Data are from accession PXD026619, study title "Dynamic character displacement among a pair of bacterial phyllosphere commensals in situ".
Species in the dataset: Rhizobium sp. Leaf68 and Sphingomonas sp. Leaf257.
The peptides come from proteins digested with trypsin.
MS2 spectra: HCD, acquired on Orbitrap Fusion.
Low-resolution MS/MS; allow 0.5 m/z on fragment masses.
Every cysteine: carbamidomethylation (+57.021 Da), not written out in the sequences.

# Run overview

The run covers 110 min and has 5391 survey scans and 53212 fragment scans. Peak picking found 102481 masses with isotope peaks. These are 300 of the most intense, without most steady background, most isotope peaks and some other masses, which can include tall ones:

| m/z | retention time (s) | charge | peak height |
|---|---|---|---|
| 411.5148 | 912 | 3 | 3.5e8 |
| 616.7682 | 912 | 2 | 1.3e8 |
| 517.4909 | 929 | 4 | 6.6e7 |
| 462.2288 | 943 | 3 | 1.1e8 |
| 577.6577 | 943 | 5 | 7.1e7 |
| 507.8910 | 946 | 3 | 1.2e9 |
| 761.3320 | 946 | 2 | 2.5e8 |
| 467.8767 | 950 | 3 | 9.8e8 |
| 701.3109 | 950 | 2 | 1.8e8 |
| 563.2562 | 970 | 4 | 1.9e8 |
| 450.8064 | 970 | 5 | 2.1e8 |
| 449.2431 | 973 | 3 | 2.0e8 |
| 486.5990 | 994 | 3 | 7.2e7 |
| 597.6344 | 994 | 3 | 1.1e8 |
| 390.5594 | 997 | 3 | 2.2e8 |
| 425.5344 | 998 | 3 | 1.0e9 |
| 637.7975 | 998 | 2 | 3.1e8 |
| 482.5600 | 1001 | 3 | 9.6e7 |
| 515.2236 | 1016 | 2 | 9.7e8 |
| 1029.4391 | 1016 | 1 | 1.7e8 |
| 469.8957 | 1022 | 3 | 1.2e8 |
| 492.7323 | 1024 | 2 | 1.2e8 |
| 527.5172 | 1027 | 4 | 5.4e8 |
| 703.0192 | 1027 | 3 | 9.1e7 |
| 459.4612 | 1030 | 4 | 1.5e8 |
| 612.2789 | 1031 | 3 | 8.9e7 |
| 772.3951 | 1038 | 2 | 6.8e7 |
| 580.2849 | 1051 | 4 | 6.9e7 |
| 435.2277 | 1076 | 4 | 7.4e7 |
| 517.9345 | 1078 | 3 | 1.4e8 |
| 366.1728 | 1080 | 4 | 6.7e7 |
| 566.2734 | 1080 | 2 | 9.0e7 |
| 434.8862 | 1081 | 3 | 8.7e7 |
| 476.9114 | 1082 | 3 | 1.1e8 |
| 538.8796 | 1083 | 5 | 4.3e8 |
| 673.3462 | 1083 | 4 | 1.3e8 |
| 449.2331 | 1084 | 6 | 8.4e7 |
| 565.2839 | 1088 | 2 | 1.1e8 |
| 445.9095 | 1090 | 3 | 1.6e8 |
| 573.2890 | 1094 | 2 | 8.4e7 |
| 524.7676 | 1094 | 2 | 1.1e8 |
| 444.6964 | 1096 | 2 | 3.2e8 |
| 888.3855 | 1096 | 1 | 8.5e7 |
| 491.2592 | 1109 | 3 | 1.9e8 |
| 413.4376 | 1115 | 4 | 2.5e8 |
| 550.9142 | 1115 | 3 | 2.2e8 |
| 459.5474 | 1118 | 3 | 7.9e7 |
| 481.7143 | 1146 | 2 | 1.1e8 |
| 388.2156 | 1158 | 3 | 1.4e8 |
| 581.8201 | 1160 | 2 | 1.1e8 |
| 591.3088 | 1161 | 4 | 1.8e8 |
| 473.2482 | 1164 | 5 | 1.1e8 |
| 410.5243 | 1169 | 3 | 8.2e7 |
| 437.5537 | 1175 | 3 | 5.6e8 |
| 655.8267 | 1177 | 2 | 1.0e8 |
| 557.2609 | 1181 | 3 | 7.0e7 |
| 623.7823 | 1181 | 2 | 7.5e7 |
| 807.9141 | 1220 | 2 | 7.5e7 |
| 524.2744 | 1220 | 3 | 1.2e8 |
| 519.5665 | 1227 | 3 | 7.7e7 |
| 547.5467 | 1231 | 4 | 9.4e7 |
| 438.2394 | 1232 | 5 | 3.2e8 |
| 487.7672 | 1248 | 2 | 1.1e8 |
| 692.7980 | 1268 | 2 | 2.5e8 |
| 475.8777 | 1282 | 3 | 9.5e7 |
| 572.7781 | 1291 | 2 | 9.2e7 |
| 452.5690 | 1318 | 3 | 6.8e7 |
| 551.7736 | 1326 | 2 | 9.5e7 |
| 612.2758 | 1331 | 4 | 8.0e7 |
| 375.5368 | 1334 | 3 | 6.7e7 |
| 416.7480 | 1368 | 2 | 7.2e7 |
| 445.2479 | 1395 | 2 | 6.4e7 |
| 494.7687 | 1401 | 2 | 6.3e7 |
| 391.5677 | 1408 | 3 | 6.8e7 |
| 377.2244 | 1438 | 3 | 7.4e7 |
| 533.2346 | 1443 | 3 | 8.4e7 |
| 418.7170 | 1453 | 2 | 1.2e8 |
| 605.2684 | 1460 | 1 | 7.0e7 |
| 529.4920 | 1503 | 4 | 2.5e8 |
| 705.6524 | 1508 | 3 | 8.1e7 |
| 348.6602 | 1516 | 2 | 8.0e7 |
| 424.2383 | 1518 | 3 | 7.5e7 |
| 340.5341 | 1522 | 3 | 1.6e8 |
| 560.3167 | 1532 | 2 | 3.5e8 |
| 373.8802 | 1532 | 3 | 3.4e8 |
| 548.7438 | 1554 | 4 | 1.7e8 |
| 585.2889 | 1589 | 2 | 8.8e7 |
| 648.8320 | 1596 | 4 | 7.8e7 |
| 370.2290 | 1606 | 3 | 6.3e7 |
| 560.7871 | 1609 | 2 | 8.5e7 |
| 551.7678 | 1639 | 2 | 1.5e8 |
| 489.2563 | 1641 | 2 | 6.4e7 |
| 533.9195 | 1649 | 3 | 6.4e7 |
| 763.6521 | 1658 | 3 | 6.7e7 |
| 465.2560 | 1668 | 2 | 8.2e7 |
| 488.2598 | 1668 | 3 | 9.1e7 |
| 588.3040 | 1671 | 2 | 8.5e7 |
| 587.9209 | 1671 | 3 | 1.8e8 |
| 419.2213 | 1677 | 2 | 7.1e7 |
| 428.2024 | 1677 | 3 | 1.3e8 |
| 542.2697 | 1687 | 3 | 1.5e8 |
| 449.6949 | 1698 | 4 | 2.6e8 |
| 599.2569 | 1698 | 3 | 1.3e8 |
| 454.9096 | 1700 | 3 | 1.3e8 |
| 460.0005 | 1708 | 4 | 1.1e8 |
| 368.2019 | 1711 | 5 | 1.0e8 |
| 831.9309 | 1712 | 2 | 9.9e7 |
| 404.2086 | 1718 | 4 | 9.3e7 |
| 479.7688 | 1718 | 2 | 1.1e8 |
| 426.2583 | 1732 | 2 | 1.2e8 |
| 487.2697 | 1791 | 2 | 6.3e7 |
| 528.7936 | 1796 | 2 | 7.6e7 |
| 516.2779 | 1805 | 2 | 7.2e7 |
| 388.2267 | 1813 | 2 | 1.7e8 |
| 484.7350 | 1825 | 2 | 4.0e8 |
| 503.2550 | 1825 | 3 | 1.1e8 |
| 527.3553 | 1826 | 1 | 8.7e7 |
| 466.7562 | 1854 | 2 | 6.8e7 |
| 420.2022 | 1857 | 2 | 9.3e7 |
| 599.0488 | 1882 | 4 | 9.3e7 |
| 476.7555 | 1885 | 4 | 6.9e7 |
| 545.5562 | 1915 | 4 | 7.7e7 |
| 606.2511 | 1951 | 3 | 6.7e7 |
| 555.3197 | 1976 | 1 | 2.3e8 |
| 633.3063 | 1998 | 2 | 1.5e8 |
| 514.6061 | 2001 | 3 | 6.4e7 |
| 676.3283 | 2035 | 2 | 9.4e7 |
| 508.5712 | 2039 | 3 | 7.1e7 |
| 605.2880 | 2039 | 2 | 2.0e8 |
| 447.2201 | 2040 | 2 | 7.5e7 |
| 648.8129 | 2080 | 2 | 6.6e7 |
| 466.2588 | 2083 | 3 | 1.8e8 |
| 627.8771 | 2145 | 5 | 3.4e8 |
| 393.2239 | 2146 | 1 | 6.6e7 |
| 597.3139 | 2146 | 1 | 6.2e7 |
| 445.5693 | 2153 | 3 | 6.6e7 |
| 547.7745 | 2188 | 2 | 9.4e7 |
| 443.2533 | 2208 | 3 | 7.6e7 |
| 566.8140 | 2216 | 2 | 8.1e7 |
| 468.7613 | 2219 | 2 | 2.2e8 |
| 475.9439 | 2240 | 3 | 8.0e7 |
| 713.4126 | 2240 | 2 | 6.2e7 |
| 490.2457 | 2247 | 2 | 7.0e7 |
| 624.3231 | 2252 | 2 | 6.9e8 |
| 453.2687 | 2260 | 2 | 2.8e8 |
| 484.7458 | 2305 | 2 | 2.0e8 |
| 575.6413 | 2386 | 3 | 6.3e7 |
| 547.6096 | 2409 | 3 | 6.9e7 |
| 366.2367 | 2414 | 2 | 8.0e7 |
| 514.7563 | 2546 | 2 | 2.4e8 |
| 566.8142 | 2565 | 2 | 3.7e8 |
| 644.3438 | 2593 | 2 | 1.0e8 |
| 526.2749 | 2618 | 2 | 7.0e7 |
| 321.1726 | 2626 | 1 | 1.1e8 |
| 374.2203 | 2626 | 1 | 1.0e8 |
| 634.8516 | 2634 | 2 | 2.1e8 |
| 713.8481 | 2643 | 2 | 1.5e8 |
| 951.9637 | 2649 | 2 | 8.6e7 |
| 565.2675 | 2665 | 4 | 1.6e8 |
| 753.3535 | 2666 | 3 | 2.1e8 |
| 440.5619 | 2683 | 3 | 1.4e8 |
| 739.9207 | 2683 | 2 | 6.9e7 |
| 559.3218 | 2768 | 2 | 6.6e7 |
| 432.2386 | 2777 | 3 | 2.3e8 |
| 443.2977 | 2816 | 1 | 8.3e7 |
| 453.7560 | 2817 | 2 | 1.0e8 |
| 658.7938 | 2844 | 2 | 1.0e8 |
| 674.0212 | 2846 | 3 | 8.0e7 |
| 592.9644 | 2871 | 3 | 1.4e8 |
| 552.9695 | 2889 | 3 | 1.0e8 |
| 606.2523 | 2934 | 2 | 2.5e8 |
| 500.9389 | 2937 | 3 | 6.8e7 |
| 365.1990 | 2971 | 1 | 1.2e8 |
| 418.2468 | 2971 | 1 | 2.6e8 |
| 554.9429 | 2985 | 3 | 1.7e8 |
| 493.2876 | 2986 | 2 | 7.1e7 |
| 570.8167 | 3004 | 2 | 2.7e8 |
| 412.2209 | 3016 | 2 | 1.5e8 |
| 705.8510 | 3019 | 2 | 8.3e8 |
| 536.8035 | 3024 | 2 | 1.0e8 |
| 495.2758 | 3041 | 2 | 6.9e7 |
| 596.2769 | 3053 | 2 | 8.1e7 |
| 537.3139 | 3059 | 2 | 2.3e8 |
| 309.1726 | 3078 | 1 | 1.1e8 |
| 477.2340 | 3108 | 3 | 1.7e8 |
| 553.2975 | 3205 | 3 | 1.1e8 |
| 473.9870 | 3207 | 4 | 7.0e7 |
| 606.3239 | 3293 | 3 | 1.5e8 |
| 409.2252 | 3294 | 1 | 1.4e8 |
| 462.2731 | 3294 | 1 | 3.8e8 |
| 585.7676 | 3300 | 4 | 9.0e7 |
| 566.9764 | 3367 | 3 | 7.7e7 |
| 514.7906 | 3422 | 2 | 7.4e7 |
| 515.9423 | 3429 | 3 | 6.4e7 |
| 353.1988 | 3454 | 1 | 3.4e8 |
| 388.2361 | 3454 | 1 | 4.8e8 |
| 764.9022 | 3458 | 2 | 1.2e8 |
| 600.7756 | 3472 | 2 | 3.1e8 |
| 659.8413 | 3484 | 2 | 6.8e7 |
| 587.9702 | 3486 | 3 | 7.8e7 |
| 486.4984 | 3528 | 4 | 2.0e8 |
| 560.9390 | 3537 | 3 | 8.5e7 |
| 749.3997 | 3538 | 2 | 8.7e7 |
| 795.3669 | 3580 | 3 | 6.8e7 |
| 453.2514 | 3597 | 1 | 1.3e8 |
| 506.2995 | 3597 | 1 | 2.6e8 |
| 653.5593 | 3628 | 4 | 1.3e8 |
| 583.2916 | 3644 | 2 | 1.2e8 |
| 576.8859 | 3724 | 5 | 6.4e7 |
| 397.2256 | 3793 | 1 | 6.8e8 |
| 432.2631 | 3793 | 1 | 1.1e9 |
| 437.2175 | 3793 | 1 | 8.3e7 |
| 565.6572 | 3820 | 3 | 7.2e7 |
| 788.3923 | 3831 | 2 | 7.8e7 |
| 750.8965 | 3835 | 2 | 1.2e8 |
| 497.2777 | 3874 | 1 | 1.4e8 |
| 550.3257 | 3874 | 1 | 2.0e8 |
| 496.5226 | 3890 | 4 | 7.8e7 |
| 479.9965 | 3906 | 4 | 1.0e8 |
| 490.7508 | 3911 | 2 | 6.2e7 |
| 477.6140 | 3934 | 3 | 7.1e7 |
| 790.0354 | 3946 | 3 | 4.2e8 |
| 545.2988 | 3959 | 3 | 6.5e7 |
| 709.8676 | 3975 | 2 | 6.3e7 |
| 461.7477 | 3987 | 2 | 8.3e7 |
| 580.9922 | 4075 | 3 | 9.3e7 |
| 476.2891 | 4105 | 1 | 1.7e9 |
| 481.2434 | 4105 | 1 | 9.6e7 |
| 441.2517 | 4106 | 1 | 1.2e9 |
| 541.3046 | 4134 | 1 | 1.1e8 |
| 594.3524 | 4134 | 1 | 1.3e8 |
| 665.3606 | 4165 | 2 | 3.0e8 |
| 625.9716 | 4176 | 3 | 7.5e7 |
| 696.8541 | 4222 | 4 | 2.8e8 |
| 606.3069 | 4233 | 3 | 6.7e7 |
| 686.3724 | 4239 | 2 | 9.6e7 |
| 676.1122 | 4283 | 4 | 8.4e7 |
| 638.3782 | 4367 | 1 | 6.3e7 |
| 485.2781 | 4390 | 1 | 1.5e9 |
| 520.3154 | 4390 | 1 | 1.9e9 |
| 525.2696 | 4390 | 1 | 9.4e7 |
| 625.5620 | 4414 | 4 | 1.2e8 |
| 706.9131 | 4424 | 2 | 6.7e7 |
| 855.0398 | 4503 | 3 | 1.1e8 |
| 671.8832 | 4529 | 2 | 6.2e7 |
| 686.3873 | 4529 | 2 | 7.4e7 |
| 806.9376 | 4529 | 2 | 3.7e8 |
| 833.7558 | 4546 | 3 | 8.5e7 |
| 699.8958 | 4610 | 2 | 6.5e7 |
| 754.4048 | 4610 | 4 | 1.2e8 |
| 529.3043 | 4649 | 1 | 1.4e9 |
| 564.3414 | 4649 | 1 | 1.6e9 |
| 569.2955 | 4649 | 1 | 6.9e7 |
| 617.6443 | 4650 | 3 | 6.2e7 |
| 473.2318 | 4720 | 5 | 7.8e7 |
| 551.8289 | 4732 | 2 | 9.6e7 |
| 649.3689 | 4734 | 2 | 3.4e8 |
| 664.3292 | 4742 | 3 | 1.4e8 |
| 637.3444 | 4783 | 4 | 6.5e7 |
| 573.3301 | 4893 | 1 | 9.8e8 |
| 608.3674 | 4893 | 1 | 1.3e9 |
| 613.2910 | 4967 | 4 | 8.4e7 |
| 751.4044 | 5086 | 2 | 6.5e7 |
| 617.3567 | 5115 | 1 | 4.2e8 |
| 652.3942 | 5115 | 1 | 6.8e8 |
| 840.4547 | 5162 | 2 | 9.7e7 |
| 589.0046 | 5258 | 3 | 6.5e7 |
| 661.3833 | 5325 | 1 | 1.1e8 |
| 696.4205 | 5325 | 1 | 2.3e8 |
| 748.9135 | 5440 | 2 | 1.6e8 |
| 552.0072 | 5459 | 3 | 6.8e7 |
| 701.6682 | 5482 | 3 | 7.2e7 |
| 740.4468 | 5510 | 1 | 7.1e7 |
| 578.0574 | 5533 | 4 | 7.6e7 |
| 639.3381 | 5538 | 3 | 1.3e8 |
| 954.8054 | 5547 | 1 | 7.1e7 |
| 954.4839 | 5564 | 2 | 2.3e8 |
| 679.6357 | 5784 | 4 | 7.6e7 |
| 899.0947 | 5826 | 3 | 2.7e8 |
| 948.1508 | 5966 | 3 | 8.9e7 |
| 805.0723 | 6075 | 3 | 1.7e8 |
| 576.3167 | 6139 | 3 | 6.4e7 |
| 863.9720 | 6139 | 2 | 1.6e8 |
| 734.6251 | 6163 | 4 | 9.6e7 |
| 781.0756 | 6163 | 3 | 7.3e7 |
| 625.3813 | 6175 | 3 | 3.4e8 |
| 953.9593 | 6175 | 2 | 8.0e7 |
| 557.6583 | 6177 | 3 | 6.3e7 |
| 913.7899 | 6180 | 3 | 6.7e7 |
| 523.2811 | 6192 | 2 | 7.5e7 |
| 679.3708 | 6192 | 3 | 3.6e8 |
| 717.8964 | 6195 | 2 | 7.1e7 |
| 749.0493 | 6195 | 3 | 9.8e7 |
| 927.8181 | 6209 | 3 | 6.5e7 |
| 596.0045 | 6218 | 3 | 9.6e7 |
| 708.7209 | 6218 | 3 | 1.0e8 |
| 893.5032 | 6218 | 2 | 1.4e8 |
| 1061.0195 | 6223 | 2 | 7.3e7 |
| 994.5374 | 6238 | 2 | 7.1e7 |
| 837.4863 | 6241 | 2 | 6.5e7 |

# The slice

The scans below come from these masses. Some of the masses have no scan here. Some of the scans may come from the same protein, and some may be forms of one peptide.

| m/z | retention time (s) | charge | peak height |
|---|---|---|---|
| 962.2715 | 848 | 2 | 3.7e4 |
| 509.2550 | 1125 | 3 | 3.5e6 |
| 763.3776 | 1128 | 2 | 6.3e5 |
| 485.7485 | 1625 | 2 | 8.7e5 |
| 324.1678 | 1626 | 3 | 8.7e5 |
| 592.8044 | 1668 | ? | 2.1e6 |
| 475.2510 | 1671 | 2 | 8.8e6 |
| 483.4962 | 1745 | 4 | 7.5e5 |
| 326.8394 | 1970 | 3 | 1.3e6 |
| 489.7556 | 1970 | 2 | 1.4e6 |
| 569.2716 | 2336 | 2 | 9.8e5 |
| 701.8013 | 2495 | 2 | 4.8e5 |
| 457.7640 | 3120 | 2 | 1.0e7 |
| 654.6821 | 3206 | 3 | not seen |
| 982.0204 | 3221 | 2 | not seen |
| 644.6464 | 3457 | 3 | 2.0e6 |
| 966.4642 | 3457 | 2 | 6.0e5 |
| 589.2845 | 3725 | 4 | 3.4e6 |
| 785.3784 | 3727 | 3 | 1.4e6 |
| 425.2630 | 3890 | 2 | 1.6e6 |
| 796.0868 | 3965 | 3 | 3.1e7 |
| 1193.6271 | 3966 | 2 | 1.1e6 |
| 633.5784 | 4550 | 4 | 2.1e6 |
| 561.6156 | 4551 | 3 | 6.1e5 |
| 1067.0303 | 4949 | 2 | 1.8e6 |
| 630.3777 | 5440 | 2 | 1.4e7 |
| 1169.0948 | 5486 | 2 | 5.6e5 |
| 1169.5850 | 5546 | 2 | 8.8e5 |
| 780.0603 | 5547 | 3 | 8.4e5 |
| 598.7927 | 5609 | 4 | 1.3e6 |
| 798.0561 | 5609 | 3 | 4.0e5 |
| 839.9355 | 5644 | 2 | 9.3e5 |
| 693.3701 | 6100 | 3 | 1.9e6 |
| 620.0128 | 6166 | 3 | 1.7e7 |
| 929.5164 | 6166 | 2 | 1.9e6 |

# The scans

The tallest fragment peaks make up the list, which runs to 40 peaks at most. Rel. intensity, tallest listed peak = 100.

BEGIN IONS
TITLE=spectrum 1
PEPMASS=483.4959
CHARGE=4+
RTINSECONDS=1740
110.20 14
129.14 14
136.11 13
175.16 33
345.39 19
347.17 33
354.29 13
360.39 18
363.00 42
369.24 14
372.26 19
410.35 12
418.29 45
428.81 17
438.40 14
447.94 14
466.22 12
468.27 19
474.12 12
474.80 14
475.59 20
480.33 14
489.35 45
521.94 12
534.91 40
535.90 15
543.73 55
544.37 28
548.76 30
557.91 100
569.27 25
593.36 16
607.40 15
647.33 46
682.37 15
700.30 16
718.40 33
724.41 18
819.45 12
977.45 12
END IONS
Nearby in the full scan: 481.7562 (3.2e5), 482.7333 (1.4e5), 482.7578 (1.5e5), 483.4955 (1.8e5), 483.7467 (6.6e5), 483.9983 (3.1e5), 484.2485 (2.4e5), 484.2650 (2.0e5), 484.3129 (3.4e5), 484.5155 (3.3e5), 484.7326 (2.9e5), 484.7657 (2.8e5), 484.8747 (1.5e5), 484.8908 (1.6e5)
Peptide call: RPWEIHGTHVAGTAAGN(deam)R (95%)
Explained peaks: {"Imm-H": 110.20, "a1": 129.14, "y1": 175.16, "y3": 347.17, "b6^2": 410.35, "y4": 418.29, "b12^3": 447.94, "y5": 489.35, "b9^2": 557.91, "b4": 569.27, "b10^2": 607.40, "y7": 647.33, "b5": 682.37, "y8-H2O": 700.30, "y8": 718.40, "b6": 819.45, "b8": 977.45}

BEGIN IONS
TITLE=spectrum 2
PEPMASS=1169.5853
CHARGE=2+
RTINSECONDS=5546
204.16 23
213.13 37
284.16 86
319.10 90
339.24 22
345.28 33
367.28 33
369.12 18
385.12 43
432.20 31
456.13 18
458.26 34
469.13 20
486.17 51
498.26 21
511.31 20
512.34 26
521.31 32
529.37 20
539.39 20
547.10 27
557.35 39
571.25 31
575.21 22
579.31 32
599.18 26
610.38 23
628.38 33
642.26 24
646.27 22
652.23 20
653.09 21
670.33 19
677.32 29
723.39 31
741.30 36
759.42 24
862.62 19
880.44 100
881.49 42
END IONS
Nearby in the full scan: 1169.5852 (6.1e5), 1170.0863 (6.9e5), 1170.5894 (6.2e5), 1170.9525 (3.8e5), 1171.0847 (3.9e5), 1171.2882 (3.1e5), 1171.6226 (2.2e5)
Peptide call: IVAM(ox)TSSAPPSIEGTPGFFIN(deam)GK (85%) or another sequence or form (15%)
Explained peaks: {"y2": 204.16, "b2": 213.13, "b3": 284.16, "y3": 319.10, "y4": 432.20, "y11-H2O^2": 575.21, "y5": 579.31, "b8-H2O": 759.42, "y8": 880.44, "y8+i": 881.49}

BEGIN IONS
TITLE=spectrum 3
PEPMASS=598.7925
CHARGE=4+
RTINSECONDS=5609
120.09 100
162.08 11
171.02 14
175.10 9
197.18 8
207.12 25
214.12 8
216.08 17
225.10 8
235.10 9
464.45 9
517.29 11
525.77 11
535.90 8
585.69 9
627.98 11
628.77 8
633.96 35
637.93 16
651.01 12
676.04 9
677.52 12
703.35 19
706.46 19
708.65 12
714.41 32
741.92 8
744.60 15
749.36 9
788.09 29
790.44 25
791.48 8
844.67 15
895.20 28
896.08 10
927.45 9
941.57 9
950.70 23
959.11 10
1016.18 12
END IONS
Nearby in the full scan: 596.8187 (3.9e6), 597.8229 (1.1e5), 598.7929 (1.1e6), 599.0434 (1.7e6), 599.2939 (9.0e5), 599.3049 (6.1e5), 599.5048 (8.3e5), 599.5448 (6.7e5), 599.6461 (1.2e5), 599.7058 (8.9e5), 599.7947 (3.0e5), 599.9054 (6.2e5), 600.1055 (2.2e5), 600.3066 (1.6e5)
Peptide call: FSQIQTLSHEFFHSWNVER (99%)
Explained peaks: {"Imm-F": 120.09, "y1": 175.10, "a2": 207.12, "b2": 235.10, "y7^2": 464.45, "y4": 517.29, "y12^3": 525.77, "y15-H2O^3": 633.96, "b11-H2O^2": 651.01, "y10^2": 676.04, "y5": 703.35, "y17-H2O^3 or y17-NH3^3": 714.41, "y11^2": 744.60, "y18^3": 749.36, "y12^2": 788.09, "y6": 790.44, "y6+i": 791.48, "y13^2": 844.67, "y14^2": 895.20, "y7": 927.45, "y15^2": 959.11}

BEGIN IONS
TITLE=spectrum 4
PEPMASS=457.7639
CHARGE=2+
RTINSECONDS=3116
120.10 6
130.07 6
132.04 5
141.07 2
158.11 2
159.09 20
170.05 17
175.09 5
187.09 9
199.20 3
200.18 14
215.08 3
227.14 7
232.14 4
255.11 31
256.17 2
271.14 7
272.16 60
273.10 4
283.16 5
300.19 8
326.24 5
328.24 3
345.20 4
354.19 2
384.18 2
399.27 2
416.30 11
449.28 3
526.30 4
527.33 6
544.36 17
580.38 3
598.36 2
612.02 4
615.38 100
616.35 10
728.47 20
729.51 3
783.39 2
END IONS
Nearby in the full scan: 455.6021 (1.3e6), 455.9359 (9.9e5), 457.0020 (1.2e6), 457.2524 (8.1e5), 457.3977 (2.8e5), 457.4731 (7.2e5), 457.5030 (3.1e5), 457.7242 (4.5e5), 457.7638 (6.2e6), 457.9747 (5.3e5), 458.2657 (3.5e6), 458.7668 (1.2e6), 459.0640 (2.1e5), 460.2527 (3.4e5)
Peptide call: WIAQALGR (99%)
Explained peaks: {"y1-NH3": 158.11, "y1": 175.09, "y2-NH3": 215.08, "y2": 232.14, "a2": 272.16, "b2": 300.19, "y3-NH3": 328.24, "y3": 345.20, "y4-NH3": 399.27, "y4": 416.30, "y5-H2O": 526.30, "y5-NH3": 527.33, "y5": 544.36, "y6-NH3": 598.36, "y6": 615.38, "y6+i": 616.35, "y7": 728.47, "y7+i": 729.51}

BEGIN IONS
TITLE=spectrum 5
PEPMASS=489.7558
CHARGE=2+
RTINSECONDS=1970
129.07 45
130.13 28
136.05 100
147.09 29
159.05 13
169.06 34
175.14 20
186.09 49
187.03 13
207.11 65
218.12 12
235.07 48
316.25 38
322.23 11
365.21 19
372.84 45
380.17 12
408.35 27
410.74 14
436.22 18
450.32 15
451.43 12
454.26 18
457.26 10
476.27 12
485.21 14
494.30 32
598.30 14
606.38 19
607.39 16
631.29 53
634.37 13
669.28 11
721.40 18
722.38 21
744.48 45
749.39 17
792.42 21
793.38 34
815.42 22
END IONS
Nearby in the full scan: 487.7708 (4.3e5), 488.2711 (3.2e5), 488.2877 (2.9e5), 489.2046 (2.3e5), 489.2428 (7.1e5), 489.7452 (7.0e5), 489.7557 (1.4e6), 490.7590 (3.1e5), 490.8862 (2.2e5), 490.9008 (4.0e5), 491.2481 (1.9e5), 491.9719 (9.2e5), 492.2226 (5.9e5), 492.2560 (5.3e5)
Peptide call: YALHEFAK (99%)
Explained peaks: {"y1-H2O": 129.07, "y1": 147.09, "a2": 207.11, "y2": 218.12, "b2": 235.07, "y5^2": 316.25, "y3": 365.21, "y6^2": 372.84, "y7^2": 408.35, "a4": 457.26, "y4-H2O": 476.27, "b4": 485.21, "y4": 494.30, "y5": 631.29, "y6": 744.48, "y7": 815.42}

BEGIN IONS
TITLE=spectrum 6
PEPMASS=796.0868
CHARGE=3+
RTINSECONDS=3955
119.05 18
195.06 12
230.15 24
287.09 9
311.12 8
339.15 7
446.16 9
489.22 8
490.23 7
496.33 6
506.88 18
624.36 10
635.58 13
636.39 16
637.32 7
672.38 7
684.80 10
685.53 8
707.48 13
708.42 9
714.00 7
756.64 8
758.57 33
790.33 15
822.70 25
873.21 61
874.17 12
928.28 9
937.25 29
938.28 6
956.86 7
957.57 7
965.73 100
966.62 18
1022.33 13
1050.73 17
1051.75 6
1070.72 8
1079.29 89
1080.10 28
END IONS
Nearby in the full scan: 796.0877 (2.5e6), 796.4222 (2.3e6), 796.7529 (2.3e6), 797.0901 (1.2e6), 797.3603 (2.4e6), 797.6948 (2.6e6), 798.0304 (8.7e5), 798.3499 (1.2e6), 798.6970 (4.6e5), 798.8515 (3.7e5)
Peptide call: TQGGLGQTQFVAADIARPETVAR (99%)
Explained peaks: {"b2": 230.15, "b3": 287.09, "y4": 446.16, "b6-H2O": 496.33, "y9^2": 506.88, "b7-H2O": 624.36, "y12^2": 635.58, "y6": 672.38, "y13^2": 684.80, "y14^2": 758.57, "parent-H2O^3": 790.33, "y15^2": 822.70, "y16^2": 873.21, "y17^2": 937.25, "y18^2": 965.73, "y19^2": 1022.33, "y20^2": 1050.73, "y21^2": 1079.29}

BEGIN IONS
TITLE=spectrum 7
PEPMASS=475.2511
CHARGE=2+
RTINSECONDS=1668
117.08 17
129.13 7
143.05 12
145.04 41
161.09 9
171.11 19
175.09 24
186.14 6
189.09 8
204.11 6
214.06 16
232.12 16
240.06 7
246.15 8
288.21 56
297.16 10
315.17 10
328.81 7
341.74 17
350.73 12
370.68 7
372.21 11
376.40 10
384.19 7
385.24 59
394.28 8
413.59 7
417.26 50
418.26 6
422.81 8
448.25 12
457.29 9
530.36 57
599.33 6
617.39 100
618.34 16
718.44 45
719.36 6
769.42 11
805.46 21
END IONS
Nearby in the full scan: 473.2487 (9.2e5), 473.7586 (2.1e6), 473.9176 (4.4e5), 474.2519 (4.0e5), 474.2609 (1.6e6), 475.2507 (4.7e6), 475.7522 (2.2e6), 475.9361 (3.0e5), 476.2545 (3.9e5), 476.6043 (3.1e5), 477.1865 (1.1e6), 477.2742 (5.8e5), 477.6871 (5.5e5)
Peptide call: SGSTSIEIR (99%)
Explained peaks: {"a2": 117.08, "b2": 145.04, "y1": 175.09, "a3": 204.11, "b3-H2O": 214.06, "b3": 232.12, "y2": 288.21, "b4-H2O": 315.17, "y6-H2O^2": 350.73, "y7-H2O^2": 394.28, "y3": 417.26, "y3+i": 418.26, "y8-H2O^2": 422.81, "y4": 530.36, "y5-H2O": 599.33, "y5": 617.39, "y5+i": 618.34, "y6": 718.44, "y6+i": 719.36, "y7": 805.46}

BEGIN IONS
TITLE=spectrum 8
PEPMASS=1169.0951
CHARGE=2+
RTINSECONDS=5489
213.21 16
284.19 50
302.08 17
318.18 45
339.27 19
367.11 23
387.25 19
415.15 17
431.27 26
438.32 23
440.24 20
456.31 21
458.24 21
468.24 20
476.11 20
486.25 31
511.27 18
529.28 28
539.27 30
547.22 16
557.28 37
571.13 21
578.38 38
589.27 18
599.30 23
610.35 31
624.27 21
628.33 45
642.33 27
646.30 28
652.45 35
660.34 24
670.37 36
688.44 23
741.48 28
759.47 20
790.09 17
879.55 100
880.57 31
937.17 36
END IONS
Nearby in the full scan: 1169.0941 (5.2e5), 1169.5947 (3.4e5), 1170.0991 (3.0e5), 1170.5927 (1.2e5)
Peptide call: IVAM(ox)TSSAPPSIEGTPGFFINGK (90%)
Explained peaks: {"b2": 213.21, "b3": 284.19, "y3": 318.18, "b4 or y4": 431.27, "y5": 578.38, "b7-H2O": 688.44, "b8-H2O": 759.47, "y8": 879.55, "y8+i": 880.57}

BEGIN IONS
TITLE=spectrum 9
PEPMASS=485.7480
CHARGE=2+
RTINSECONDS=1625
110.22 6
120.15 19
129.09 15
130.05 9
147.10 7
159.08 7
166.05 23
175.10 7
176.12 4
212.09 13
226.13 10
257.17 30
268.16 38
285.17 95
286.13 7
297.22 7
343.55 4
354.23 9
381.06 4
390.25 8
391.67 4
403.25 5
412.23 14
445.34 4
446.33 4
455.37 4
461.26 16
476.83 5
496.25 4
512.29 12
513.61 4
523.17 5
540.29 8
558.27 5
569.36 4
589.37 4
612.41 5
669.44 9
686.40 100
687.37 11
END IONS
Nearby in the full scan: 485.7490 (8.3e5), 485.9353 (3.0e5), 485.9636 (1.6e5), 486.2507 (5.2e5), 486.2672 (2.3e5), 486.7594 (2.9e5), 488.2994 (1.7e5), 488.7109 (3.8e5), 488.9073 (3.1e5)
Peptide call: FHPQAGWK (99%)
Explained peaks: {"Imm-H": 110.22, "y1-H2O": 129.09, "y1": 147.10, "Imm-W": 159.08, "a2": 257.17, "b2": 285.17, "a3": 354.23, "y3": 390.25, "y7^2": 412.23, "y4": 461.26, "parent-H2O^2": 476.83, "y5": 589.37, "y6-NH3": 669.44, "y6": 686.40, "y6+i": 687.37}

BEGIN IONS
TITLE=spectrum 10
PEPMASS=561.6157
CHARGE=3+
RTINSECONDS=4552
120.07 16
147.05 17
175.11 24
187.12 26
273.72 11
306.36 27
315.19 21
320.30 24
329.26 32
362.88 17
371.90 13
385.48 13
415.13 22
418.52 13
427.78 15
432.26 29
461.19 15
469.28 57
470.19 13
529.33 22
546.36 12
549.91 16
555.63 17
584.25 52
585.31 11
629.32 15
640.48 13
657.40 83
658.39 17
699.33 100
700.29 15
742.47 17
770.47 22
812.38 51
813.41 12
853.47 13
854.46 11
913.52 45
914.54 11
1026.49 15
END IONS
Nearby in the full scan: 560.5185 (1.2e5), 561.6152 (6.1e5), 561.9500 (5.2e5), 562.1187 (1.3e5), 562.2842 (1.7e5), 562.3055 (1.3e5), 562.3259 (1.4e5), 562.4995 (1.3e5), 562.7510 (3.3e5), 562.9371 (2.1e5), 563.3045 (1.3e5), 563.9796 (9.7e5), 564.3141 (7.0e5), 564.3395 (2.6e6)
Peptide call: QRFPQLTLDDYMR (99%)
Explained peaks: {"Imm-F": 120.07, "y1": 175.11, "b5^2": 329.26, "b3": 432.26, "y3": 469.28, "y3+i": 470.19, "b4": 529.33, "parent-H2O^3": 555.63, "y4": 584.25, "y4+i": 585.31, "b5": 657.40, "b5+i": 658.39, "y5": 699.33, "y5+i": 700.29, "b6": 770.47, "y6": 812.38, "y6+i": 813.41, "b7-H2O": 853.47, "y7": 913.52, "y7+i": 914.54, "y8": 1026.49}

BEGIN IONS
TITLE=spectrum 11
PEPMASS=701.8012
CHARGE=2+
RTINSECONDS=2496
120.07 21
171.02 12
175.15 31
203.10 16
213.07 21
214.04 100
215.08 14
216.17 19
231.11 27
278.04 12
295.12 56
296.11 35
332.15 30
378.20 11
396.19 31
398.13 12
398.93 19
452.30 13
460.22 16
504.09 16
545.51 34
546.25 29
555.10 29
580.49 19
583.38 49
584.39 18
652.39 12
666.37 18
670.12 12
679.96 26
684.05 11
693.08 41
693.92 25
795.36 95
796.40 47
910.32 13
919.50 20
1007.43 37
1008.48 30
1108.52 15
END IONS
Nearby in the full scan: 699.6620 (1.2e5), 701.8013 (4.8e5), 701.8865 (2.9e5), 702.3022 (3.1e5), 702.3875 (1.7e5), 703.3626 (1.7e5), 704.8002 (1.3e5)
Peptide call: FM(ox)TPDPDGYTSR (99%)
Explained peaks: {"y1": 175.15, "b2": 295.12, "b3-H2O": 378.20, "b3": 396.19, "y7^2": 398.13, "y10^2": 555.10, "y5": 583.38, "y5+i": 584.39, "parent-H2O^2": 693.08, "y7": 795.36, "y7+i": 796.40, "y8": 910.32, "y9": 1007.43, "y9+i": 1008.48, "y10": 1108.52}

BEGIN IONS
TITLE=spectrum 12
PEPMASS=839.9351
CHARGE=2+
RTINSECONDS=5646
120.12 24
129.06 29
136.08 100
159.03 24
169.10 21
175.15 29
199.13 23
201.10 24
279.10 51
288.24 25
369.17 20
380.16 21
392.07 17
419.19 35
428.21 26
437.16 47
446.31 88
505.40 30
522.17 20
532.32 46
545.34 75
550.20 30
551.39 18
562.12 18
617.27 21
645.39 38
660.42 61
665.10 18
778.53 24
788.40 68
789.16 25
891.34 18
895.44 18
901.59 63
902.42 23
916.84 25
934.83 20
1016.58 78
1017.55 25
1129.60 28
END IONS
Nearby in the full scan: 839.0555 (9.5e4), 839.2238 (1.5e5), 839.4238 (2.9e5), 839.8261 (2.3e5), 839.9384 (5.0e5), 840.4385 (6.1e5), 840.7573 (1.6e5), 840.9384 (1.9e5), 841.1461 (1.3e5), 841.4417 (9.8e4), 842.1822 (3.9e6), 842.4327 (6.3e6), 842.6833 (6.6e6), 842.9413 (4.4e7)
Peptide call: GTYDLLDLQDVGTIR (99%)
Explained peaks: {"Imm-Y": 136.08, "b2": 159.03, "y1": 175.15, "y2": 288.24, "b4-H2O": 419.19, "y4-H2O": 428.21, "b4": 437.16, "y4": 446.31, "b5-H2O": 532.32, "y5": 545.34, "b5": 550.20, "b6-H2O": 645.39, "y6": 660.42, "b7": 778.53, "y7": 788.40, "b8": 891.34, "y8": 901.59, "y8+i": 902.42, "y9": 1016.58, "y9+i": 1017.55, "y10": 1129.60}

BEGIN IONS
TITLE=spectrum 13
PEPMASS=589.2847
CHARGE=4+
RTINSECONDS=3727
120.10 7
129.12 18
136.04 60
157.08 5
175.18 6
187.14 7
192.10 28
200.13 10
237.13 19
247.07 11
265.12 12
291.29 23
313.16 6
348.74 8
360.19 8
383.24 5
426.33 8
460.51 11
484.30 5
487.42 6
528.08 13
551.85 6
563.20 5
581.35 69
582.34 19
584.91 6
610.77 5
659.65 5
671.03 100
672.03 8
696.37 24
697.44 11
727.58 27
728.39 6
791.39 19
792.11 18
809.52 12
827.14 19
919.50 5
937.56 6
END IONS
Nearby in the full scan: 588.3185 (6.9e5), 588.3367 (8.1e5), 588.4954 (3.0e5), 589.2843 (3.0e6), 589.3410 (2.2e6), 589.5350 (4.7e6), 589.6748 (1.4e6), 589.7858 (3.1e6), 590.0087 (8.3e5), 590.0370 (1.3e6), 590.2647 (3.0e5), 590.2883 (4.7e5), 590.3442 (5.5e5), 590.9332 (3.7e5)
Peptide call: YTLFGDRGDGTYAQIDPTHAR (99%)
Explained peaks: {"Imm-F": 120.10, "Imm-Y": 136.04, "y1-H2O": 157.08, "y1": 175.18, "y3^2": 192.10, "a2": 237.13, "b2-H2O": 247.07, "b2": 265.12, "y5^2": 291.29, "y6^2": 348.74, "b3-H2O": 360.19, "y3": 383.24, "y4": 484.30, "y5": 581.35, "parent-H2O^4": 584.91, "y17^3": 610.77, "y18^3": 659.65, "y6": 696.37, "b20^3": 727.58, "y7-H2O": 791.39, "y7": 809.52, "y8-H2O": 919.50, "y8": 937.56}

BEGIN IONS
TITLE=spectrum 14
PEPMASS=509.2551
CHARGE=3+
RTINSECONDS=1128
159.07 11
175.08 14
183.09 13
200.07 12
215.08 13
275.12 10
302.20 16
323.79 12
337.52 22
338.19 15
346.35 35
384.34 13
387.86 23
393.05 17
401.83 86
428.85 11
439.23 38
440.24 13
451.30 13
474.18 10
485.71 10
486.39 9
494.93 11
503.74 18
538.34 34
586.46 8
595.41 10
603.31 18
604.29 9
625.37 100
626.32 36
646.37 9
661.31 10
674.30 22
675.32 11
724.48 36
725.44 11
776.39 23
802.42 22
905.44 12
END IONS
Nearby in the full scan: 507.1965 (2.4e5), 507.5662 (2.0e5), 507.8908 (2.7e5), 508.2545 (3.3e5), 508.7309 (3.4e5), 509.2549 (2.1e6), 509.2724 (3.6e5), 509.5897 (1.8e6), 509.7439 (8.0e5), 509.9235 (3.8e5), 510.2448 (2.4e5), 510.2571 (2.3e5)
Peptide call: AQHHEAQVSVTYR (99%)
Explained peaks: {"y1": 175.08, "b2-NH3": 183.09, "b2": 200.07, "b5^2": 302.20, "y2": 338.19, "b7^2": 401.83, "y3": 439.23, "y3+i": 440.24, "b8^2 or b12^3": 451.30, "b4": 474.18, "y12^3 or b9-H2O^2": 485.71, "b9^2": 494.93, "y4": 538.34, "b5": 603.31, "b5+i": 604.29, "y5": 625.37, "y5+i": 626.32, "b6": 674.30, "b6+i": 675.32, "y6": 724.48, "y6+i": 725.44, "b7": 802.42}

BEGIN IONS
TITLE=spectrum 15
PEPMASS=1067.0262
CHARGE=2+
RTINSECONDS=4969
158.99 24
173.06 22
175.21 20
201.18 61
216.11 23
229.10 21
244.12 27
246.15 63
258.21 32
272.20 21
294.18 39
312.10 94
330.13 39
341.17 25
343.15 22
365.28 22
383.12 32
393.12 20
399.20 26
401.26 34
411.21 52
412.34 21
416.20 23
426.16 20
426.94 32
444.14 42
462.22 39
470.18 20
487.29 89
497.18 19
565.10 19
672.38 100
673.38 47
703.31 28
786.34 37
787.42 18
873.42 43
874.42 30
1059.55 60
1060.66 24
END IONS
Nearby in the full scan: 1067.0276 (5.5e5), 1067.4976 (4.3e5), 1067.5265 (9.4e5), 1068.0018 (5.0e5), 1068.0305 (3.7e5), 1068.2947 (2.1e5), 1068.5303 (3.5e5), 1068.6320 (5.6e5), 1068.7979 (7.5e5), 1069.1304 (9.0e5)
Peptide call: EVTVASGTTDIWSNPITDAR (90%)
Explained peaks: {"Imm-W": 158.99, "y1": 175.21, "a2": 201.18, "b2": 229.10, "y2": 246.15, "b3-H2O": 312.10, "b3": 330.13, "y3-H2O": 343.15, "a4": 401.26, "b4-H2O": 411.21, "y4": 462.22, "y6": 672.38, "y6+i": 673.38, "y7": 786.34, "y7+i": 787.42, "y8": 873.42, "y8+i": 874.42, "y9": 1059.55, "y9+i": 1060.66}

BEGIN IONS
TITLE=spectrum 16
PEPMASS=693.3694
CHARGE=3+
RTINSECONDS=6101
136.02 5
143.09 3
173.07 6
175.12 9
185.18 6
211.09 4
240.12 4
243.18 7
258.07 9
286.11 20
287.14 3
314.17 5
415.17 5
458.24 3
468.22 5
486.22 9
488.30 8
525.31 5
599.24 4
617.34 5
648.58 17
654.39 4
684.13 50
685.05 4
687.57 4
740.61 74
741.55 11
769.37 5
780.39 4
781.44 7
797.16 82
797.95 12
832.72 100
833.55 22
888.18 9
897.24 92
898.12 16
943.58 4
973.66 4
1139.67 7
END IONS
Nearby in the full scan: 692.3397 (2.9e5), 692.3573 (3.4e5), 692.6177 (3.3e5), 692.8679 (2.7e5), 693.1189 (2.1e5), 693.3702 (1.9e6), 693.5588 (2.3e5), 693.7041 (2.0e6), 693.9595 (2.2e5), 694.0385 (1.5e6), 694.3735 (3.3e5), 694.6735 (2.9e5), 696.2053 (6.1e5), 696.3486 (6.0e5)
Peptide call: DGLEALIARPVYYELAER (99%)
Explained peaks: {"Imm-Y": 136.02, "b2": 173.07, "y1": 175.12, "a3": 258.07, "b3": 286.11, "b4": 415.17, "a5": 458.24, "b5-H2O": 468.22, "b5": 486.22, "y4": 488.30, "y5": 617.34, "y10^2": 648.58, "y11^2": 684.13, "parent-H2O^3": 687.57, "y12^2": 740.61, "y6": 780.39, "y13^2": 797.16, "y14^2": 832.72, "b16^2 or y15-H2O^2": 888.18, "y15^2": 897.24, "y9": 1139.67}

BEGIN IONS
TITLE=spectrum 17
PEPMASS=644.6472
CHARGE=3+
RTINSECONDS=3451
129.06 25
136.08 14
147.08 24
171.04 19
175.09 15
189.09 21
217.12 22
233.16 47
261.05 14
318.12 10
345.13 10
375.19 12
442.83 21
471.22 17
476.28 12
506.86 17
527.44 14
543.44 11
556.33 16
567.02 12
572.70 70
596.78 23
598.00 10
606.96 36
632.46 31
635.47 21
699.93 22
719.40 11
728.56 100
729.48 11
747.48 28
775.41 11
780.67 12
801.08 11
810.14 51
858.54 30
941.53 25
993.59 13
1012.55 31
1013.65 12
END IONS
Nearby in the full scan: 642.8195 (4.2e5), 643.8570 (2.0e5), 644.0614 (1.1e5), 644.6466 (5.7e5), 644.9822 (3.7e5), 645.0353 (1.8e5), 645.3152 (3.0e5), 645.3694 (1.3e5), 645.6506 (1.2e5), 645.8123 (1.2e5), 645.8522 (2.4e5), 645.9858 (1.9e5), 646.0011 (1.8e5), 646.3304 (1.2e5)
Peptide call: TDPYGWTVAGHDGTVTVR (99%)
Explained peaks: {"Imm-Y": 136.08, "y1": 175.09, "a2": 189.09, "b2": 217.12, "y3": 375.19, "y8^2": 442.83, "y9^2": 471.22, "y10^2": 506.86, "y11^2": 556.33, "y16^3": 572.70, "y12^2": 606.96, "y6": 632.46, "y13^2": 699.93, "y14-H2O^2": 719.40, "y14^2": 728.56, "y7": 747.48, "y15-H2O^2": 801.08, "y15^2": 810.14, "y16^2": 858.54, "y9": 941.53, "y10": 1012.55, "y10+i": 1013.65}

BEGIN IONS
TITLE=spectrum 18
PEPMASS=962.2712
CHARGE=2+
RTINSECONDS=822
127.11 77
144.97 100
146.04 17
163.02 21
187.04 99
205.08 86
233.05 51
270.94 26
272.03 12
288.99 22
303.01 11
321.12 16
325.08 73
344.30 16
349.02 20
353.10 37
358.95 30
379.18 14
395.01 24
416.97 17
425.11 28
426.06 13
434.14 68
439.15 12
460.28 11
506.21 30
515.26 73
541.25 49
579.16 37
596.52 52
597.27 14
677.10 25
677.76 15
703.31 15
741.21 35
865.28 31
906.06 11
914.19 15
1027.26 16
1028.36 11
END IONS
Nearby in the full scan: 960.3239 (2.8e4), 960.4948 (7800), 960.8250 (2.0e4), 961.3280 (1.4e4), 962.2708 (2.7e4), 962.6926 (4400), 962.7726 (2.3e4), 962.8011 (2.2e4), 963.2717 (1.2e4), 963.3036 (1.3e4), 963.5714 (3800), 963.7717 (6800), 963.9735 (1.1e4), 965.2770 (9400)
Peptide call: none found

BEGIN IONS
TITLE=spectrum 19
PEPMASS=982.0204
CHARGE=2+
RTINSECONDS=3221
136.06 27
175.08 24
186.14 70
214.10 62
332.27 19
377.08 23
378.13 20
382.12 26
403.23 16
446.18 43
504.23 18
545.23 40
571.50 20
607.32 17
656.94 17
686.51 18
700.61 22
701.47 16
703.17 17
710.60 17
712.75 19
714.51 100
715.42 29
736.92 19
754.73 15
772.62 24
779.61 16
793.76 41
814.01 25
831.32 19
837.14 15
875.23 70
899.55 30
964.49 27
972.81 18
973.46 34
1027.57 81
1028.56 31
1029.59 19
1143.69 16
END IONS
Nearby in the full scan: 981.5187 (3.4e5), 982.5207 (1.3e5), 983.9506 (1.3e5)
Peptide call: NVYSVSAVDGAGKPLTVER as its M+1 isotope (99%)
Explained peaks: {"Imm-Y": 136.06, "y1": 175.08, "a2": 186.14, "b2": 214.10, "b3": 377.08, "y3": 403.23, "b4-H2O": 446.18, "y4": 504.23, "b5-H2O": 545.23, "y13^2": 656.94, "y14^2": 700.61, "y6": 714.51, "y6+i": 715.42, "y16^2": 793.76, "y17^2": 875.23, "y8": 899.55, "a10": 964.49, "parent-H2O^2": 972.81, "parent-NH3^2": 973.46, "y10": 1027.57, "y10+i": 1028.56}

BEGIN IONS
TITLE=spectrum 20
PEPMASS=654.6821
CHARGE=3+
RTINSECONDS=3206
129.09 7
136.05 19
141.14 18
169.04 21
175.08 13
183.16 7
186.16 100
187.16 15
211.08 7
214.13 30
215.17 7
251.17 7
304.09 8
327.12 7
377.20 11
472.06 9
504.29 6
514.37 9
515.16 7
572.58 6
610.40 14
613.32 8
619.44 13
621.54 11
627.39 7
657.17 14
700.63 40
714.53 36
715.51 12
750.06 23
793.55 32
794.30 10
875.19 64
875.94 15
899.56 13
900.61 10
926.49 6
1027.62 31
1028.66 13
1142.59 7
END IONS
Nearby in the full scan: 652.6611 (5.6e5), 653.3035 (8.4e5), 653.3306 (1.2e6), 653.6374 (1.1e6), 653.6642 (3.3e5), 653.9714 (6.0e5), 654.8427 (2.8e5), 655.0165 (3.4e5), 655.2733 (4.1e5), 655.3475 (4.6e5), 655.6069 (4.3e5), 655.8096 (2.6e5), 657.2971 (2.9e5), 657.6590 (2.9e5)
Peptide call: NVYSVSAVDGAGKPLTVER (99%)
Explained peaks: {"Imm-Y": 136.05, "y1": 175.08, "a2": 186.16, "b2": 214.13, "y2": 304.09, "b3": 377.20, "y4": 504.29, "y10^2": 514.37, "y12^2": 621.54, "y13^2": 657.17, "y14^2": 700.63, "y6": 714.53, "y6+i": 715.51, "y15^2": 750.06, "y16^2": 793.55, "y17^2": 875.19, "y8": 899.56, "y10": 1027.62, "y10+i": 1028.66, "y11": 1142.59}

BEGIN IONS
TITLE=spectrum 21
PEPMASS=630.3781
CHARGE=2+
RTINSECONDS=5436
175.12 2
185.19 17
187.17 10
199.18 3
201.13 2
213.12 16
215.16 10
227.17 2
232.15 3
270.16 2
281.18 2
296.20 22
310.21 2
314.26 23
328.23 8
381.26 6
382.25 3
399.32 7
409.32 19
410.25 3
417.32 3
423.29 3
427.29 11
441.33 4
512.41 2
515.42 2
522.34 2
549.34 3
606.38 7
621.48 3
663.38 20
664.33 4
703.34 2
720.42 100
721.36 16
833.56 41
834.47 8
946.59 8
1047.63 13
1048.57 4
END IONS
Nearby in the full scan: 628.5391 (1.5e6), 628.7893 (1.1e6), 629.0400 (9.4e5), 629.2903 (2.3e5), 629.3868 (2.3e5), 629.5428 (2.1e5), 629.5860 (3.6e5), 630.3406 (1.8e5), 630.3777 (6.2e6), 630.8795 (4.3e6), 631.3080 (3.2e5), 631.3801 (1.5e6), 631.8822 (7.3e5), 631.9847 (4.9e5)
Peptide call: LVTLIGGGGFLGR (99%)
Explained peaks: {"y1": 175.12, "a2": 185.19, "b2": 213.12, "y2-NH3": 215.16, "y2": 232.15, "b3-H2O": 296.20, "b3": 314.26, "y3-NH3": 328.23, "a4": 399.32, "b4-H2O": 409.32, "b4-H2O+i": 410.25, "y9^2": 417.32, "b4": 427.29, "a5": 512.41, "b5-H2O": 522.34, "y5": 549.34, "y6": 606.38, "parent-H2O^2": 621.48, "y7": 663.38, "y7+i": 664.33, "y8-NH3": 703.34, "y8": 720.42, "y8+i": 721.36, "y9": 833.56, "y9+i": 834.47, "y10": 946.59, "y11": 1047.63, "y11+i": 1048.57}

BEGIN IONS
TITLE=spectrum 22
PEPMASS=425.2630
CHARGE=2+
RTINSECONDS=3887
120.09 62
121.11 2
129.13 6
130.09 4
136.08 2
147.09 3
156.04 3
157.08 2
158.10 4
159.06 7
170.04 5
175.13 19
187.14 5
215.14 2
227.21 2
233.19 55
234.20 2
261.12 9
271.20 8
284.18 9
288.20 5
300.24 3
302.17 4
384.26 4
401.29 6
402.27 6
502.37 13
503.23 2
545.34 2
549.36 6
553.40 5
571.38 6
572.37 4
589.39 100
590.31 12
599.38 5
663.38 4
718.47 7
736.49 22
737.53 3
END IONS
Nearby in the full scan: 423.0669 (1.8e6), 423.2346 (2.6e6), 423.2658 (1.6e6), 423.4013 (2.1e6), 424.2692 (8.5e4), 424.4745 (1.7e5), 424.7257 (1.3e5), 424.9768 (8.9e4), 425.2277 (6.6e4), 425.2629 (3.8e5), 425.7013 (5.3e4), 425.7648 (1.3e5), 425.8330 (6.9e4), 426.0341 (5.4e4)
Peptide call: LFSTILR (98%)
Explained peaks: {"Imm-F": 120.09, "y1-NH3": 158.10, "y1": 175.13, "a2": 233.19, "b2": 261.12, "y2-NH3": 271.20, "y2": 288.20, "y3-NH3": 384.26, "y3": 401.29, "y4": 502.37, "y4+i": 503.23, "y5-H2O": 571.38, "y5": 589.39, "y5+i": 590.31, "y6-H2O": 718.47, "y6": 736.49, "y6+i": 737.53}

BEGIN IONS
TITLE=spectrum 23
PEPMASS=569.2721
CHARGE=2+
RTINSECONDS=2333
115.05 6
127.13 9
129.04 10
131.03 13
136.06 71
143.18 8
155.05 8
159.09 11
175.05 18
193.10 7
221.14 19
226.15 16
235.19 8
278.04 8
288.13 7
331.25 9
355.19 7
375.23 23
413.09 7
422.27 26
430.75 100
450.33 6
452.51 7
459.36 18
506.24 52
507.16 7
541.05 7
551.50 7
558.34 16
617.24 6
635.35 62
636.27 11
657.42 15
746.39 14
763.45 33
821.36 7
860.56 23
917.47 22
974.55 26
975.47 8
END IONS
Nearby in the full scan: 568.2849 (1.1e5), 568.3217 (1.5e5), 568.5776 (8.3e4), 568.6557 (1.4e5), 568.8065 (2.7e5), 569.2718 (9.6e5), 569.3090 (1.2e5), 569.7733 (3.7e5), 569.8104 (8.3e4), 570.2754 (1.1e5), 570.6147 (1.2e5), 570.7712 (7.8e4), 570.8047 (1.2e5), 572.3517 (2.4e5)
Peptide call: YGGPQEMSLR (99%)
Explained peaks: {"y1": 175.05, "a2": 193.10, "b2": 221.14, "b3": 278.04, "y2": 288.13, "b4 or y3": 375.23, "y7^2": 430.75, "y8-H2O^2": 450.33, "y8^2": 459.36, "y4": 506.24, "y4+i": 507.16, "y5-H2O": 617.24, "y5": 635.35, "y5+i": 636.27, "y6-NH3 or b7-NH3": 746.39, "y6": 763.45, "y7": 860.56, "y8": 917.47, "y9": 974.55, "y9+i": 975.47}

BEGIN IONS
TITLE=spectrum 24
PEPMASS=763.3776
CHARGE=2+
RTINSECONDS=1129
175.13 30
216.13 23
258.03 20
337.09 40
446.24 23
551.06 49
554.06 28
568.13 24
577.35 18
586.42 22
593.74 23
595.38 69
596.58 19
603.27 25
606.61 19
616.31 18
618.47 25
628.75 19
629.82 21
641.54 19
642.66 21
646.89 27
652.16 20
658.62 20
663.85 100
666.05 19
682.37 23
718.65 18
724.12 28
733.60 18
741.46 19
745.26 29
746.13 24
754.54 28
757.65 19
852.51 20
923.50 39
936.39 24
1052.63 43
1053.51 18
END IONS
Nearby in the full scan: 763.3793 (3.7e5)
Peptide call: AQHHEAQVSVTYR (99%)
Explained peaks: {"y1": 175.13, "b3": 337.09, "a4": 446.24, "y10^2": 595.38, "b5": 603.27, "y11^2": 663.85, "parent-H2O^2": 754.54, "y7": 852.51, "y8": 923.50, "y9": 1052.63, "y9+i": 1053.51}

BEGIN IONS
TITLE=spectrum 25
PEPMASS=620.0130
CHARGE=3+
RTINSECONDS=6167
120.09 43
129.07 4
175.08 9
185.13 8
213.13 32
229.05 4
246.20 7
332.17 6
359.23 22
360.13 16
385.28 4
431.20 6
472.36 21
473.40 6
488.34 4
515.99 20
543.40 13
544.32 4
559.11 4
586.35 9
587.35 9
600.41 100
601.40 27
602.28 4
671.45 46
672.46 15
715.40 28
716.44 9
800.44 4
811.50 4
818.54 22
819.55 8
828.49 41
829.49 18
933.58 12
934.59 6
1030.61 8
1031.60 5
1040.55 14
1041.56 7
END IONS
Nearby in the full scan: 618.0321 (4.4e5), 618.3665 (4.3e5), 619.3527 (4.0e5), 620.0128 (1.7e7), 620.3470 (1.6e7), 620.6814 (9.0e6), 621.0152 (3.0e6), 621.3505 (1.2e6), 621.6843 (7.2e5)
Peptide call: KPNFVELPDFAGALLAR (99%)
Explained peaks: {"Imm-F": 120.09, "y1": 175.08, "y2": 246.20, "y3": 359.23, "y4": 472.36, "y4+i": 473.40, "y10^2": 515.99, "y5": 543.40, "y5+i": 544.32, "b5": 586.35, "y6": 600.41, "y6+i": 601.40, "y7": 671.45, "y7+i": 672.46, "b6": 715.40, "b6+i": 716.44, "b7-NH3": 811.50, "y8": 818.54, "y8+i": 819.55, "b7": 828.49, "b7+i": 829.49, "y9": 933.58, "y9+i": 934.59, "y10": 1030.61, "y10+i": 1031.60, "b9": 1040.55, "b9+i": 1041.56}

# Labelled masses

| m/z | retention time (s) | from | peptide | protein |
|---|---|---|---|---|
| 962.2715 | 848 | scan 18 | no label | - |
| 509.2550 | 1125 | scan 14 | AQHHEAQVSVTYR | PDZ domain-containing protein (A0ABU5LW54) |
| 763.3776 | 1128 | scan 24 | AQHHEAQVSVTYR | PDZ domain-containing protein (A0ABU5LW54) |
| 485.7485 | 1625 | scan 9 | FHPQAGWK | PDZ domain-containing protein (A0ABU5LW54) |
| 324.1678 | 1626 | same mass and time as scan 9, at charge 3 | FHPQAGWK | PDZ domain-containing protein (A0ABU5LW54) |
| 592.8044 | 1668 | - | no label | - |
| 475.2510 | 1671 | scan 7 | SGSTSIEIR | Thioredoxin-like fold domain-containing protein (A0A147J6V5) |
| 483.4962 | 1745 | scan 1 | RPWEIHGTHVAGTAAGN(deam)R | S8 family serine peptidase (A0ABU5LSF4) |
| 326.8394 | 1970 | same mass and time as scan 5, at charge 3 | YALHEFAK | PDZ domain-containing protein (A0ABU5LW54) |
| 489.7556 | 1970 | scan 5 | YALHEFAK | PDZ domain-containing protein (A0ABU5LW54) |
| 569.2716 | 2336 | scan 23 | YGGPQEMSLR | PDZ domain-containing protein (A0ABU5LW54) |
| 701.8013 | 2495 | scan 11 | FM(ox)TPDPDGYTSR | S8 family serine peptidase (A0ABU5LSF4) |
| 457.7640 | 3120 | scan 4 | WIAQALGR | a variant or close relative of Complex I NDUFA9 subunit family protein (A0A7Y7UQN5) |
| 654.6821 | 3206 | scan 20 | NVYSVSAVDGAGKPLTVER | PDZ domain-containing protein (A0ABU5LW54) |
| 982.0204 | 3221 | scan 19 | NVYSVSAVDGAGKPLTVER as its M+1 isotope | PDZ domain-containing protein (A0ABU5LW54) |
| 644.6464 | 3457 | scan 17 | TDPYGWTVAGHDGTVTVR | PDZ domain-containing protein (A0ABU5LW54) |
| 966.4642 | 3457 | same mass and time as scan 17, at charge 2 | TDPYGWTVAGHDGTVTVR | PDZ domain-containing protein (A0ABU5LW54) |
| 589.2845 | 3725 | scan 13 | YTLFGDRGDGTYAQIDPTHAR | PDZ domain-containing protein (A0ABU5LW54) |
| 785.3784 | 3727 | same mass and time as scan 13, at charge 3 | YTLFGDRGDGTYAQIDPTHAR | PDZ domain-containing protein (A0ABU5LW54) |
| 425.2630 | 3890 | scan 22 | LFSTILR | DUF1285 domain-containing protein (A0ABU5LQ30) |
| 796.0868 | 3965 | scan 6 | TQGGLGQTQFVAADIARPETVAR | Complex I NDUFA9 subunit family protein (A0A7Y7UQN5) |
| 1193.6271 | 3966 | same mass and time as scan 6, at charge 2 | TQGGLGQTQFVAADIARPETVAR | Complex I NDUFA9 subunit family protein (A0A7Y7UQN5) |
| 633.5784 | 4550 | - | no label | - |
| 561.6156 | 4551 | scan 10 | QRFPQLTLDDYMR | PDZ domain-containing protein (A0ABU5LW54) |
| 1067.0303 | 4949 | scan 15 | EVTVASGTTDIWSNPITDAR | S8 family serine peptidase (A0ABU5LSF4) |
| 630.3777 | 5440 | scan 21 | LVTLIGGGGFLGR | Complex I NDUFA9 subunit family protein (A0A7Y7UQN5) |
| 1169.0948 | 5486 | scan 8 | IVAM(ox)TSSAPPSIEGTPGFFINGK | Thioredoxin-like fold domain-containing protein (A0A147J6V5) |
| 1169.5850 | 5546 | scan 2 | IVAM(ox)TSSAPPSIEGTPGFFIN(deam)GK | Thioredoxin-like fold domain-containing protein (A0A147J6V5) |
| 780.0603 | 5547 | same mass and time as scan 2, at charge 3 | IVAM(ox)TSSAPPSIEGTPGFFIN(deam)GK | Thioredoxin-like fold domain-containing protein (A0A147J6V5) |
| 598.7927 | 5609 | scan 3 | FSQIQTLSHEFFHSWNVER | PDZ domain-containing protein (A0ABU5LW54) |
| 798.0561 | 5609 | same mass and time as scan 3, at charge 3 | FSQIQTLSHEFFHSWNVER | PDZ domain-containing protein (A0ABU5LW54) |
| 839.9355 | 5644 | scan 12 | GTYDLLDLQDVGTIR | S8 family serine peptidase (A0ABU5LSF4) |
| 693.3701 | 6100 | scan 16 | DGLEALIARPVYYELAER | DUF1285 domain-containing protein (A0ABU5LQ30) |
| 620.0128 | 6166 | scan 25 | KPNFVELPDFAGALLAR | Complex I NDUFA9 subunit family protein (A0A7Y7UQN5) |
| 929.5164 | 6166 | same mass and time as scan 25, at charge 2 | KPNFVELPDFAGALLAR | Complex I NDUFA9 subunit family protein (A0A7Y7UQN5) |

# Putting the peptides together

- Scans 1, 11, 12 and 15: 4 peptides of S8 family serine peptidase (N4G62_12545, A0ABU5LSF4, Sphingomonas sanguinis). These scans cover residues 128-145, 396-407, 526-545 and 763-777 of its 1134 residues.
- Scans 2, 7 and 8: 2 peptides of Thioredoxin-like fold domain-containing protein (NS258_12390, A0A147J6V5, Sphingomonas sanguinis). These scans cover residues 83-91 and 188-210 of its 231 residues.
- Scans 3, 5, 9, 10, 13, 14, 17, 19, 20, 23 and 24: 9 peptides of PDZ domain-containing protein (N4G62_18260, A0ABU5LW54, Sphingomonas sanguinis). These scans cover residues 44-56, 75-140, 162-169, 293-311, 376-385 and 423-435 of its 628 residues.
- Scans 4, 6, 21 and 25: 4 peptides of Complex I NDUFA9 subunit family protein (HKX05_12035, A0A7Y7UQN5, Sphingomonas sanguinis) or of its close relatives.
- Scans 16 and 22: 2 peptides of DUF1285 domain-containing protein (N4G62_08405, A0ABU5LQ30, Sphingomonas sanguinis). These scans cover residues 65-71 and 147-164 of its 190 residues.